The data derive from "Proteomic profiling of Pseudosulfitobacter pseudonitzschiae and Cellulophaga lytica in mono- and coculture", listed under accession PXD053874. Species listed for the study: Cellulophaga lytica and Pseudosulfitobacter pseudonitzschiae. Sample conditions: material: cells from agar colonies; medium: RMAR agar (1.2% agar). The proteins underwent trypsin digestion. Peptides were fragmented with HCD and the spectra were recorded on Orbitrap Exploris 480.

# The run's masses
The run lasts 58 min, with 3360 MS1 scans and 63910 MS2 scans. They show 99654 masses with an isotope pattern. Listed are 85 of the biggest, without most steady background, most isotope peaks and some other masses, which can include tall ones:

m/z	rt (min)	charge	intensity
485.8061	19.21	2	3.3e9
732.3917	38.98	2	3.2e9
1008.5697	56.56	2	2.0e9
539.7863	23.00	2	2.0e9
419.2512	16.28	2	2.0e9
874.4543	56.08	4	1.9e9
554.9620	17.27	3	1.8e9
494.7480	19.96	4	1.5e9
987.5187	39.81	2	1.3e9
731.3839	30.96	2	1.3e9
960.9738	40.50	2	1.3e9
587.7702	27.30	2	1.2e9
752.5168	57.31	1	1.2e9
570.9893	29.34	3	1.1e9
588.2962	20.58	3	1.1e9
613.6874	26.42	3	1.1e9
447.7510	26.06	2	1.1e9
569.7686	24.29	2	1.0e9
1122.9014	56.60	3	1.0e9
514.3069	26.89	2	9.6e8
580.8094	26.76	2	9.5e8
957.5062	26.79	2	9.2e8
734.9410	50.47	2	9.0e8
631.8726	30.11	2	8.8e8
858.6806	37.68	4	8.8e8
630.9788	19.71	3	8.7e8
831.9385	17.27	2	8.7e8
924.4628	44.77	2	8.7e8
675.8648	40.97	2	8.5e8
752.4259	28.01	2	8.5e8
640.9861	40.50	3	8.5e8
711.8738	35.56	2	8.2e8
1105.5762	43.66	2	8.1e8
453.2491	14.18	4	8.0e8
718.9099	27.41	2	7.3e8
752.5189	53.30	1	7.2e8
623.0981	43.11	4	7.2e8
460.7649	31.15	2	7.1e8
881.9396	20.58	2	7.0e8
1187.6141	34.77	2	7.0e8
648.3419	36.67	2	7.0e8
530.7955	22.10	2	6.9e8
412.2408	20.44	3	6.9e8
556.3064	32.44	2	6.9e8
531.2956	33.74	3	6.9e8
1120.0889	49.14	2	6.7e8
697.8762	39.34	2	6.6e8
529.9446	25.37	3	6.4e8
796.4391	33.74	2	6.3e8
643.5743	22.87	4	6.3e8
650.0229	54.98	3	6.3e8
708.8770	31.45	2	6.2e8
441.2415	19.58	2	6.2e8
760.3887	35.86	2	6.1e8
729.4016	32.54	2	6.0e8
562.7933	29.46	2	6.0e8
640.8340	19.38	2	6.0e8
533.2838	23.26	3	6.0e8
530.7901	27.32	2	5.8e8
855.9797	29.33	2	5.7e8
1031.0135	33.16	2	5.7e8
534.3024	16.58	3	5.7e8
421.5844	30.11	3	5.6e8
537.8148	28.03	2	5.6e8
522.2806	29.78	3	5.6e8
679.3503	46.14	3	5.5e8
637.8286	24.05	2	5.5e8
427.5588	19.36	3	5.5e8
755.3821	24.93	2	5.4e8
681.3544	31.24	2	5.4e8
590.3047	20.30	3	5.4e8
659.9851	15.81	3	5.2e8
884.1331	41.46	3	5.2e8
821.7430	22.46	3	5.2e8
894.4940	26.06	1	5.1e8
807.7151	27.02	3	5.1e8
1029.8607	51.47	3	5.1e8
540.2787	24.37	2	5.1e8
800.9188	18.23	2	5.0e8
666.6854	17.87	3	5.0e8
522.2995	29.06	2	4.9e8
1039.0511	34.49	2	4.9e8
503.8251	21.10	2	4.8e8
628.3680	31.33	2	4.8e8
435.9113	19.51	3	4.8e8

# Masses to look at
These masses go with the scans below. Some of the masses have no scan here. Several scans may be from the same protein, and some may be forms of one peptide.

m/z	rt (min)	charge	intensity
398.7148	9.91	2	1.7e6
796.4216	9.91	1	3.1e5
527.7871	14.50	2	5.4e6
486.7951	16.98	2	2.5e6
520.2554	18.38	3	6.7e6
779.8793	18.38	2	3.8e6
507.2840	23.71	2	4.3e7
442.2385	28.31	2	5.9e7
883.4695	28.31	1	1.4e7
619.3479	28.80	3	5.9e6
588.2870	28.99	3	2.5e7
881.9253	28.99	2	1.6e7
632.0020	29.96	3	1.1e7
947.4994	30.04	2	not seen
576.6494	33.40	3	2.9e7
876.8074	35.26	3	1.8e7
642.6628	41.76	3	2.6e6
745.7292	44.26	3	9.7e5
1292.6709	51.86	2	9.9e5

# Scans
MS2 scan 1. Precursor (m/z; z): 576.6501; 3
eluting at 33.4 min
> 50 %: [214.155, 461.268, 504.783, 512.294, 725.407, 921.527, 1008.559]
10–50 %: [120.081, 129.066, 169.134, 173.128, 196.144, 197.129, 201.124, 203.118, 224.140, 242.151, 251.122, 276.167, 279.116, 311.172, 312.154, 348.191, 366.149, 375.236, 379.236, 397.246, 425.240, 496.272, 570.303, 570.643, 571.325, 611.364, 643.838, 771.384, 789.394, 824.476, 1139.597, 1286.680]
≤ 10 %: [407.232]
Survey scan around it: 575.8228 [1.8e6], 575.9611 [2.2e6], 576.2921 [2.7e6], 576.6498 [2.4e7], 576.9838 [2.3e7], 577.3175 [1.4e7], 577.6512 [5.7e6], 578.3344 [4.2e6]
Putative peptide: QISIFMSPVNVHVTR
Assignment confidence: 0.99
From: Phosphatidylserine decarboxylase proenzyme (psd, F0RAL8)
Ion assignments: {"imm. F": 120.081, "internal PV-CO": 169.134, "internal IS-CO": 173.128, "internal PV": 197.129, "internal IS": 201.124, "a2": 214.155, "b2-H2O": 224.140, "b2": 242.151, "internal FM-CO": 251.122, "y2": 276.167, "internal FM": 279.116, "b3-H2O": 311.172, "b3-NH3": 312.154, "internal SIF": 348.191, "internal FMS": 366.149, "y3": 375.236, "b4-NH3": 425.240, "y8^2": 461.268, "y9-NH3^2": 496.272, "y9^2": 504.783, "y4": 512.294, "y10^2": 570.303, "p-H2O^3": 570.643, "b5-H2O": 571.325, "y5": 611.364, "y11^2": 643.838, "y6": 725.407, "b7-H2O": 789.394, "y7": 824.476, "y8": 921.527, "y9": 1008.559, "y10": 1139.597}

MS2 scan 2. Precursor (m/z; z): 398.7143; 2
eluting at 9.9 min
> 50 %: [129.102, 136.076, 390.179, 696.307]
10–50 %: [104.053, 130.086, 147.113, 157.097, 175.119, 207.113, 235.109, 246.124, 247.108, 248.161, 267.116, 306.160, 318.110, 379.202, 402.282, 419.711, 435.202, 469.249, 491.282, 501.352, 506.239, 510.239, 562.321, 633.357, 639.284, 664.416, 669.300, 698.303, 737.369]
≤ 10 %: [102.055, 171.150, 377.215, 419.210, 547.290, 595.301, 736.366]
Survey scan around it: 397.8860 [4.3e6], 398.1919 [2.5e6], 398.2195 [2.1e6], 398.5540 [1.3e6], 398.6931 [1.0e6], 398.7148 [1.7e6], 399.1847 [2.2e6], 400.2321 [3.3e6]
Putative peptide: YAASGSIK
Assignment confidence: 0.99
From: Phosphatidylserine decarboxylase proenzyme (psd, F0RAL8)
Ion assignments: {"y1-H2O": 129.102, "y1-NH3": 130.086, "imm. Y": 136.076, "y1": 147.113, "a2": 207.113, "b2": 235.109, "y5": 491.282, "y6": 562.321, "y7": 633.357}
Probable co-eluting peptide: VGEMMTK (2+), giving b2 157.097, y2 248.161, y3 379.202, y4 510.239, y5 639.284, y6 696.307

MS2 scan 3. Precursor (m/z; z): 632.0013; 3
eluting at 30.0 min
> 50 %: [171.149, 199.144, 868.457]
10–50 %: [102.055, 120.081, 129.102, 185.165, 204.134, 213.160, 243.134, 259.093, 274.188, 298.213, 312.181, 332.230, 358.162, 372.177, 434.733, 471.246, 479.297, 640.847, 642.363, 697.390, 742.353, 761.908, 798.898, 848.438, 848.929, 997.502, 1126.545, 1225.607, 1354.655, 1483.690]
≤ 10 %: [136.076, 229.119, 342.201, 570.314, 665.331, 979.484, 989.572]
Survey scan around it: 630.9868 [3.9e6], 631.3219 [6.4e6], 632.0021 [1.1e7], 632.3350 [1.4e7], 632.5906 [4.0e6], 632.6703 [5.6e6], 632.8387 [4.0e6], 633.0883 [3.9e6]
Putative peptide: VVVIEEVEEPEYFKGK
Assignment confidence: 0.99
From: Phosphatidylserine decarboxylase proenzyme (psd, F0RAL8)
Ion assignments: {"imm. E": 102.055, "imm. F": 120.081, "y1-H2O": 129.102, "imm. Y": 136.076, "a2": 171.149, "internal VI-CO": 185.165, "b2": 199.144, "y2": 204.134, "internal VI": 213.160, "internal EV": 229.119, "internal IE": 243.134, "internal EE": 259.093, "b3": 298.213, "y3": 332.230, "internal VIE": 342.201, "internal EEV": 358.162, "internal IEE": 372.177, "y7^2": 434.733, "internal VIEE": 471.246, "y4": 479.297, "y5": 642.363, "internal PEYFK": 665.331, "y12^2": 742.353, "y13^2": 798.898, "y7": 868.457, "y8-H2O": 979.484, "y8": 997.502, "y9": 1126.545, "y10": 1225.607, "y11": 1354.655, "y12": 1483.690}

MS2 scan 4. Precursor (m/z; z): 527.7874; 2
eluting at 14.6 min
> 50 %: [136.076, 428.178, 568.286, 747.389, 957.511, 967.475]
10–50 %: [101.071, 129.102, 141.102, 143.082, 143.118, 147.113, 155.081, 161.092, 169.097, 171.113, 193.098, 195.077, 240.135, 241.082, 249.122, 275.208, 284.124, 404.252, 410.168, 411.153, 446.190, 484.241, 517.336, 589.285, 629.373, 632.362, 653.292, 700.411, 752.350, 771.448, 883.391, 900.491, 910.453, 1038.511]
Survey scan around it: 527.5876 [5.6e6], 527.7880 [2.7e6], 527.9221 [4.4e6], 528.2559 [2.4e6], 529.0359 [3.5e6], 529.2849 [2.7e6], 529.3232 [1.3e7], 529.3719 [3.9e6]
Putative peptide: unidentified
A peptide near this m/z would explain some peaks: QESTPAGYDDIEKK (3+), giving y1 147.113, y2 275.208, y3 404.252, b4 446.190, y4 517.336, y5 632.362, y6 747.389, y7 910.453, y8 967.475, y9 1038.511

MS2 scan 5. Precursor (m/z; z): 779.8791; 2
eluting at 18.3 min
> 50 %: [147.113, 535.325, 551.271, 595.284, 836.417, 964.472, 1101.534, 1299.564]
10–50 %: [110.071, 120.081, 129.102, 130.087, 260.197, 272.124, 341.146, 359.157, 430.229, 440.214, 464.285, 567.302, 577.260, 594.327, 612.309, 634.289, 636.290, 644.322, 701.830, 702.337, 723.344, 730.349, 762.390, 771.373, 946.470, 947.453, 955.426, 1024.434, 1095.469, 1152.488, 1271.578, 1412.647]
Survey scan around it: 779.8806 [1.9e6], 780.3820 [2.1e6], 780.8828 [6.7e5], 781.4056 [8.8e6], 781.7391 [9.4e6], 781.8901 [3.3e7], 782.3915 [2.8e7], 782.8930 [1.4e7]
Putative peptide: VGDSVHQGEDAGFIK
Assignment confidence: 0.99
From: Phosphatidylserine decarboxylase proenzyme (psd, F0RAL8)
Ion assignments: {"imm. H": 110.071, "imm. F": 120.081, "a2": 129.102, "y1-NH3": 130.087, "y1": 147.113, "y2": 260.197, "b3": 272.124, "b4-H2O": 341.146, "b4": 359.157, "b5-H2O": 440.214, "y4": 464.285, "y5": 535.325, "y10^2": 551.271, "b6": 595.284, "y12^2": 644.322, "y13^2": 701.830, "y13^2 M+1": 702.337, "b7": 723.344, "y14^2": 730.349, "p-NH3^2": 771.373, "y8": 836.417, "y9-H2O": 946.470, "y9-NH3": 947.453, "y9": 964.472, "b10": 1024.434, "b11": 1095.469, "y10": 1101.534, "b12": 1152.488, "b13": 1299.564, "b14": 1412.647}

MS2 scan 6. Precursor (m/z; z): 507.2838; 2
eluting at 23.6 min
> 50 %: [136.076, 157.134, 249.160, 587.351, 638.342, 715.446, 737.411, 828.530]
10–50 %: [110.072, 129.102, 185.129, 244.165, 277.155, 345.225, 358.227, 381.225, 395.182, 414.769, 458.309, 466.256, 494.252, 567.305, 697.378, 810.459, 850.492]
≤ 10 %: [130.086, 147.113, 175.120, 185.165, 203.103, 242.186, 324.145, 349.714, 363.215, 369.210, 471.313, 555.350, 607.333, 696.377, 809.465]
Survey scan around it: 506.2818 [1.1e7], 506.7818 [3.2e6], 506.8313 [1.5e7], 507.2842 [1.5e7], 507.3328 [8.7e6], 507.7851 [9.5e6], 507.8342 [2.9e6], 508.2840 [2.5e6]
Putative peptide: YLVAWHPK
Assignment confidence: 0.99
From: Phosphatidylserine decarboxylase proenzyme (psd, F0RAL8)
Ion assignments: {"imm. H": 110.072, "y1-H2O": 129.102, "y1-NH3": 130.086, "imm. Y": 136.076, "y1": 147.113, "y2": 244.165, "a2": 249.160, "b2": 277.155, "internal WH": 324.145, "y3-H2O": 363.215, "y6^2": 369.210, "y3": 381.225, "internal AWH": 395.182, "internal VAWH": 494.252, "y4": 567.305, "y5": 638.342, "y6": 737.411, "y7": 850.492}
Probable co-eluting peptide: AIIKELGIR (2+), giving y1 175.120, b2 185.129, y3 345.225, y4 458.309, b5 555.350, y5 587.351, y6 715.446, y7 828.530

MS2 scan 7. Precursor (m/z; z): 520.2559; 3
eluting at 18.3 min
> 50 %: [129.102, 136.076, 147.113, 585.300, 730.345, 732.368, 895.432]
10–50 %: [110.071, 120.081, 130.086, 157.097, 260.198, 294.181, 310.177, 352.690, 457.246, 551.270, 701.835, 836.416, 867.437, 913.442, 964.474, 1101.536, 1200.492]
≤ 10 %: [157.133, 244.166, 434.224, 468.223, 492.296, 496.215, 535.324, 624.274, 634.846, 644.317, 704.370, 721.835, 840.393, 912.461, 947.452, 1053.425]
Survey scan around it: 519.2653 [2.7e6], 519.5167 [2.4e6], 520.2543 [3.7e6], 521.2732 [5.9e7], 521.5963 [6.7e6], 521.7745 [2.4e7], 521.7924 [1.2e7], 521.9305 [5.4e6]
The same neutral mass as scan 5, in a different charge state and at about the same time. Recurring here: scan 5's y5, y8, y9, y10, y10^2, y12^2, y13^2 and y14^2.
Putative peptide: VGDSVHQGEDAGFIK
Assignment confidence: 0.99
From: Phosphatidylserine decarboxylase proenzyme (psd, F0RAL8)
Ion assignments: {"imm. H": 110.071, "imm. F": 120.081, "a2": 129.102, "y1-NH3": 130.086, "y1": 147.113, "b2": 157.097, "y2": 260.198, "y13^3": 468.223, "y5": 535.324, "y10^2": 551.270, "y12^2": 644.317, "y13^2": 701.835, "y14-NH3^2": 721.835, "y14^2": 730.345, "y8": 836.416, "y9-NH3": 947.452, "y9": 964.474, "y10": 1101.536}

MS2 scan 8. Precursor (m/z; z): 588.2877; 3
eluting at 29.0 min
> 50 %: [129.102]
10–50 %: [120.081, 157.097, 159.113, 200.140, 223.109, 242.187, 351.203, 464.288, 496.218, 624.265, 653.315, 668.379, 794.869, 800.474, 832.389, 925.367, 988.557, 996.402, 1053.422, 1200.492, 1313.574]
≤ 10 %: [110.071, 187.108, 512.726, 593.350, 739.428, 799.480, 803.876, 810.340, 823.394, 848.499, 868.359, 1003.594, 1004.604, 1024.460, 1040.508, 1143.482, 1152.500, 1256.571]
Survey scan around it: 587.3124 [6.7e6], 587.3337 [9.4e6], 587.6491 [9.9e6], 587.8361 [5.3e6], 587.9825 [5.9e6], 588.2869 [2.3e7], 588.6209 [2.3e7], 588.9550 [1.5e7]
Relative to scan 7, the neutral mass is about 204.10 Da heavier. The peaks in common include scan 7's b2. Moved by the same mass, divided by the ion's charge: scan 7's y1 to 351.203 (y3 here), y2 to 464.288 (y4 here), y5 to 739.428 (y7 here), y8 to 1040.508 (y10 here), y10^2 to 653.315 (y12^2 here).
Putative peptide: VGDSVHQGEDAGFIKFG
Assignment confidence: 0.99
From: Phosphatidylserine decarboxylase proenzyme (psd, F0RAL8)
Ion assignments: {"imm. H": 110.071, "imm. F": 120.081, "a2": 129.102, "b2": 157.097, "internal SV-CO": 159.113, "internal SV": 187.108, "y2": 223.109, "internal IK": 242.187, "y3": 351.203, "y4": 464.288, "b10^2": 512.726, "y12^2": 653.315, "y6": 668.379, "y7": 739.428, "y15-H2O^2": 794.869, "y15^2": 803.876, "y16-H2O^2": 823.394, "y16^2": 832.389, "y10": 1040.508, "b12": 1152.500}

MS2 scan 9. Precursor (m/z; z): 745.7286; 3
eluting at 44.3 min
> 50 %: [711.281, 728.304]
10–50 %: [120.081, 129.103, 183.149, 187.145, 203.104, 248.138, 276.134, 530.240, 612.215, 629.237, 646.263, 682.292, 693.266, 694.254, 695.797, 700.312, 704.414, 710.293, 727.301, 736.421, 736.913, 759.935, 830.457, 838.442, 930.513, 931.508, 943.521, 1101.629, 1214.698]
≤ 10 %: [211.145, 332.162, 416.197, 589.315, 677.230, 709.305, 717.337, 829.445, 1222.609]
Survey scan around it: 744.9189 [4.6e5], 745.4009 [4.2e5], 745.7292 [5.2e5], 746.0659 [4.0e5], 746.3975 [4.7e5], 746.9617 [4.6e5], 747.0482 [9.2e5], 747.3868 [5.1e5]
Putative peptide: TTFPIPLATASSWDMDLIKK
Assignment confidence: 0.60
From: Periplasmic beta-glucosidase (Celly_1282, F0RGT1), if the peptide is right
Ion assignments: {"imm. F": 120.081, "y1-H2O": 129.103, "b2": 203.104, "b3-H2O": 332.162, "y15-H2O^2": 829.445, "y15^2": 838.442, "y17^2": 943.521, "y10": 1222.609}

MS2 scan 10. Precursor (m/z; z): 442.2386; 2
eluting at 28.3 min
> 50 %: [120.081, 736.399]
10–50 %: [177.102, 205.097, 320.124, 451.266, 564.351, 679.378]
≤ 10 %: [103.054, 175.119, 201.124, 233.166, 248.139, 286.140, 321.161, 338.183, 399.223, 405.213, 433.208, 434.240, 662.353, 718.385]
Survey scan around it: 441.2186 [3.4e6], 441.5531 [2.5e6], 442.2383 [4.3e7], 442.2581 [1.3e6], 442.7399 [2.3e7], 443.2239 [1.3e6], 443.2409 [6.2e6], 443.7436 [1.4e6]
Putative peptide: FGDILYR
Assignment confidence: 0.99
From: Phosphatidylserine decarboxylase proenzyme (psd, F0RAL8)
Ion assignments: {"imm. F": 120.081, "y1": 175.119, "a2": 177.102, "b2": 205.097, "internal GDI": 286.140, "b3": 320.124, "y2": 338.183, "internal GDIL": 399.223, "a4": 405.213, "b4": 433.208, "y3-NH3": 434.240, "y3": 451.266, "y4": 564.351, "y5-NH3": 662.353, "y5": 679.378, "y6-H2O": 718.385, "y6": 736.399}

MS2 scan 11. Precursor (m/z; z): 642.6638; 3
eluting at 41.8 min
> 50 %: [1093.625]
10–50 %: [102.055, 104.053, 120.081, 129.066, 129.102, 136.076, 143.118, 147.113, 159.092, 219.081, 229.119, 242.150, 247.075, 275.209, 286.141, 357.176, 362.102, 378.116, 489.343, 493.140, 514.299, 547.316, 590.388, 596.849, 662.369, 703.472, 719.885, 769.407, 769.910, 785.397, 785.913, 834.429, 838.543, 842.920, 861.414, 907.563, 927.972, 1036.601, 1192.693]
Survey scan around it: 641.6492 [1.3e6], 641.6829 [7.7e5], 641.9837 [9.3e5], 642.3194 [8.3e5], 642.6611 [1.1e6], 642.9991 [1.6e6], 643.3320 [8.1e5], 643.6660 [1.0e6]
Putative peptide: AGLDMDMVGEGFLTTLKK
Assignment confidence: 0.99
From: Periplasmic beta-glucosidase (Celly_1282, F0RGT1)
Ion assignments: {"imm. E": 102.055, "imm. M": 104.053, "imm. F": 120.081, "b2": 129.066, "y1-H2O": 129.102, "y1": 147.113, "internal DM-CO": 219.081, "internal LD": 229.119, "b3": 242.150, "internal DM": 247.075, "y2": 275.209, "internal GLD": 286.141, "b4": 357.176, "internal DMD": 362.102, "internal MDM": 378.116, "y4": 489.343, "internal DMDM": 493.140, "y10^2": 547.316, "y5": 590.388, "y11^2": 596.849, "y12^2": 662.369, "y6": 703.472, "y13^2": 719.885, "y14^2": 785.397, "y15^2": 842.920, "y8": 907.563, "y17^2": 927.972, "y9": 1036.601, "y10": 1093.625, "y11": 1192.693}

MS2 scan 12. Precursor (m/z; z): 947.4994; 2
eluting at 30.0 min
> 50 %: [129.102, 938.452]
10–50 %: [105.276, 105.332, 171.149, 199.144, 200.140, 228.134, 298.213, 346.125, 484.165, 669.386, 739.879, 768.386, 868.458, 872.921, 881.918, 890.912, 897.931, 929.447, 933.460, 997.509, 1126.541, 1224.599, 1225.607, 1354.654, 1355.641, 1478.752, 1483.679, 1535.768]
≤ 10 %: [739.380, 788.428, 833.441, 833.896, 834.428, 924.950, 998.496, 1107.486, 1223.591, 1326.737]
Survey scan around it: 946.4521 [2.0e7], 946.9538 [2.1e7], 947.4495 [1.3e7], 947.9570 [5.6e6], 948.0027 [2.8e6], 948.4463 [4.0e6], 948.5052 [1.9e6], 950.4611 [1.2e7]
Same neutral mass as scan 3, at another charge and at about the same time. Shared peaks include that scan's b2, b3, y7, y8, y9, y10 and y11.
Putative peptide: VVVIEEVEEPEYFKGK
Assignment confidence: 0.99
From: Phosphatidylserine decarboxylase proenzyme (psd, F0RAL8)
Ion assignments: {"y1-H2O": 129.102, "a2": 171.149, "b2": 199.144, "b3": 298.213, "b6": 669.386, "y7": 868.458, "y8": 997.509, "y9": 1126.541, "y10": 1225.607, "y11": 1354.654}

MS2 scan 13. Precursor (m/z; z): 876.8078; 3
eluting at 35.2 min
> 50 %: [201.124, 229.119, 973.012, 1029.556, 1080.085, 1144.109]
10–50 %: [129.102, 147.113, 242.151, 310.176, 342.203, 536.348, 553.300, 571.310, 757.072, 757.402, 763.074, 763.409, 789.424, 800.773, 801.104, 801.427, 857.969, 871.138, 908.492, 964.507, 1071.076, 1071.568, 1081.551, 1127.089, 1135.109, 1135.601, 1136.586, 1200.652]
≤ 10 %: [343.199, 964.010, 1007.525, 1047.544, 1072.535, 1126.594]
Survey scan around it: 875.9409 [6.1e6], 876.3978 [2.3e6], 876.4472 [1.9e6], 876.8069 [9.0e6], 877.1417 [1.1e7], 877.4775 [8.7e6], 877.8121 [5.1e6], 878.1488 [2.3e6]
Putative peptide: unidentified

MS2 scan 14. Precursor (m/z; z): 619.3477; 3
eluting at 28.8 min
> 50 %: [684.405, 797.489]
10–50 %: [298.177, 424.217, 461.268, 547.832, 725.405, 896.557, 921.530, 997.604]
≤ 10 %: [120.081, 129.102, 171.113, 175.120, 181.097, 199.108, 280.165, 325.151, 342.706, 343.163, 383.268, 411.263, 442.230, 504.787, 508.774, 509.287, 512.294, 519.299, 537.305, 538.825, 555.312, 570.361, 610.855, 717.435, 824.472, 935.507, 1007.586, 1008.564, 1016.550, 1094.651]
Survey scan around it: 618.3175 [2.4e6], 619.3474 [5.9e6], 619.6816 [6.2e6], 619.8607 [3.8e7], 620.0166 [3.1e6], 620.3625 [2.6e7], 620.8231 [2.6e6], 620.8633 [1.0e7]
Compared with scan 1, the neutral mass is about 128.09 Da heavier. Shared peaks include scan 1's y4, y6, y7, y8, y8^2, y9 and y9^2.
Putative peptide: KQISIFMSPVNVHVTR
Assignment confidence: 0.99
From: Phosphatidylserine decarboxylase proenzyme (psd, F0RAL8)
Ion assignments: {"imm. F": 120.081, "y1": 175.120, "y8^2": 461.268, "y9^2": 504.787, "y4": 512.294, "b5": 570.361, "b6": 717.435, "y6": 725.405, "y7": 824.472, "y8": 921.530, "b8": 935.507, "y9": 1008.564}
Probable co-eluting peptide: GSPTVLPAEVIR (2+), giving b4 343.163, b5 442.230, b6 555.312, y6 684.405, y7 797.489, y8 896.557, y9 997.604

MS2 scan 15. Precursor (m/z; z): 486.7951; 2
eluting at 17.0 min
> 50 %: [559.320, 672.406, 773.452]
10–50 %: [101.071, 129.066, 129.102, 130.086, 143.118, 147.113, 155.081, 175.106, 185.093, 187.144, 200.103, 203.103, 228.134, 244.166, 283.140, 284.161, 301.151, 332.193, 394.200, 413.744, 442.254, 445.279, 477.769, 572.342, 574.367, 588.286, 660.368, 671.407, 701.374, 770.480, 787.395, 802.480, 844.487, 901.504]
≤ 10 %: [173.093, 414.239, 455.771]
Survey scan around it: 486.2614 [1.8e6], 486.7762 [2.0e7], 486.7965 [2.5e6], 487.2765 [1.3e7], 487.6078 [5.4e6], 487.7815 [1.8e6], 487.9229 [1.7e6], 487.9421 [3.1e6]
Putative peptide: TTVVINTPK
Assignment confidence: 0.85
From: Phosphatidylserine decarboxylase proenzyme (psd, F0RAL8)
Ion assignments: {"y1-H2O": 129.102, "y1-NH3": 130.086, "y1": 147.113, "a2": 175.106, "b2-H2O": 185.093, "b2": 203.103, "y2": 244.166, "b3-H2O": 284.161, "y5": 572.342, "y6": 671.407, "y7": 770.480}
Probable co-eluting peptide: AGATINLNAK (2+), giving b2 129.066, b3 200.103, b4 301.151, y3 332.193, y4 445.279, y5 559.320, y6 672.406, y7 773.452, y8 844.487

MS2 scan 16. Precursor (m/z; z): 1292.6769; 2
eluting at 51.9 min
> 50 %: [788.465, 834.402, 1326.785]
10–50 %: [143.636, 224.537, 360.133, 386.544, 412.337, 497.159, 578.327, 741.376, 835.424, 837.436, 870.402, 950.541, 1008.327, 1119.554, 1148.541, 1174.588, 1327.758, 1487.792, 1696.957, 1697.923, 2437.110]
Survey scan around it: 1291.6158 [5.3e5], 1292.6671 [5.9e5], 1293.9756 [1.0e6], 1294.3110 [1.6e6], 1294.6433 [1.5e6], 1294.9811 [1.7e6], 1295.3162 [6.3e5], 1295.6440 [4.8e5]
Putative peptide: NNMLGTWAPTGDPQLSIPILNGFK
Assignment confidence: 0.60
From: Periplasmic beta-glucosidase (Celly_1282, F0RGT1), if the peptide is right
Ion assignments: {"b3": 360.133, "y5": 578.327, "y7": 788.465, "b8-H2O": 870.402, "y12": 1326.785, "y16": 1696.957}

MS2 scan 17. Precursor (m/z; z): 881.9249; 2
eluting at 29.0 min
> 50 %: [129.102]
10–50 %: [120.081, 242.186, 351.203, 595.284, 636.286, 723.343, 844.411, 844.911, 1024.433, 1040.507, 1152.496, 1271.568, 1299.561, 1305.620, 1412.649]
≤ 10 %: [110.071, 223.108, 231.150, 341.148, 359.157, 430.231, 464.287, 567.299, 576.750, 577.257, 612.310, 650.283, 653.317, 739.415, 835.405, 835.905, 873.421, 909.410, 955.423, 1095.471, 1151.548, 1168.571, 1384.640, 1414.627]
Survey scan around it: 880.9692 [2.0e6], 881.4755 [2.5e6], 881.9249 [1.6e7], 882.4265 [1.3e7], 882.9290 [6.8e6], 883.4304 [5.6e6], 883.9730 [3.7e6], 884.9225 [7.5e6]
Same neutral mass as scan 8, in a different charge state and at about the same time. Recurring here: scan 8's b12, y2, y3, y4, y7, y10 and y12^2.
Putative peptide: VGDSVHQGEDAGFIKFG
Assignment confidence: 0.99
From: Phosphatidylserine decarboxylase proenzyme (psd, F0RAL8)
Ion assignments: {"imm. H": 110.071, "imm. F": 120.081, "a2": 129.102, "y2": 223.108, "internal IK": 242.186, "b4-H2O": 341.148, "y3": 351.203, "b4": 359.157, "y4": 464.287, "b12^2": 576.750, "b12^2 M+1": 577.257, "b6": 595.284, "b13^2": 650.283, "y12^2": 653.317, "b7": 723.343, "y7": 739.415, "b16-H2O^2": 835.405, "b16-H2O^2 M+1": 835.905, "b16^2": 844.411, "b16^2 M+1": 844.911, "b9": 909.410, "b10": 1024.433, "y10": 1040.507, "b11": 1095.471, "y11-NH3": 1151.548, "b12": 1152.496, "y11": 1168.571, "a13": 1271.568, "b13": 1299.561, "y12": 1305.620, "b14": 1412.649}

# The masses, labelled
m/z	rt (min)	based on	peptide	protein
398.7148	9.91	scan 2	YAASGSIK	psd
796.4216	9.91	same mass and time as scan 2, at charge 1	YAASGSIK	psd
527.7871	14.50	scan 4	not assigned	-
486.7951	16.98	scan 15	TTVVINTPK	psd
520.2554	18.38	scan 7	VGDSVHQGEDAGFIK	psd
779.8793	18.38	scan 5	VGDSVHQGEDAGFIK	psd
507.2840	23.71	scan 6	YLVAWHPK	psd
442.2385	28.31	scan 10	FGDILYR	psd
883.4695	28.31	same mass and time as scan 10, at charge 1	FGDILYR	psd
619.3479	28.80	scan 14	KQISIFMSPVNVHVTR	psd
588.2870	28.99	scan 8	VGDSVHQGEDAGFIKFG	psd
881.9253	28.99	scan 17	VGDSVHQGEDAGFIKFG	psd
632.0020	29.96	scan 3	VVVIEEVEEPEYFKGK	psd
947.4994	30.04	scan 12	VVVIEEVEEPEYFKGK	psd
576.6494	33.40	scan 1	QISIFMSPVNVHVTR	psd
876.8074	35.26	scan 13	not assigned	-
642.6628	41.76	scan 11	AGLDMDMVGEGFLTTLKK	Periplasmic beta-glucosidase (F0RGT1)
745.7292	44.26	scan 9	TTFPIPLATASSWDMDLIKK (uncertain)	Periplasmic beta-glucosidase (F0RGT1), if the peptide is right
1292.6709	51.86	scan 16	NNMLGTWAPTGDPQLSIPILNGFK (uncertain)	Periplasmic beta-glucosidase (F0RGT1), if the peptide is right

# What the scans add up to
- Scans 1, 2, 3, 5, 6, 7, 8, 10, 12, 14, 15 and 17: 9 peptides of Phosphatidylserine decarboxylase proenzyme (psd, F0RAL8). These scans cover residues 74-89, 91-114, 123-130, 138-153 and 169-185 of its 221 residues.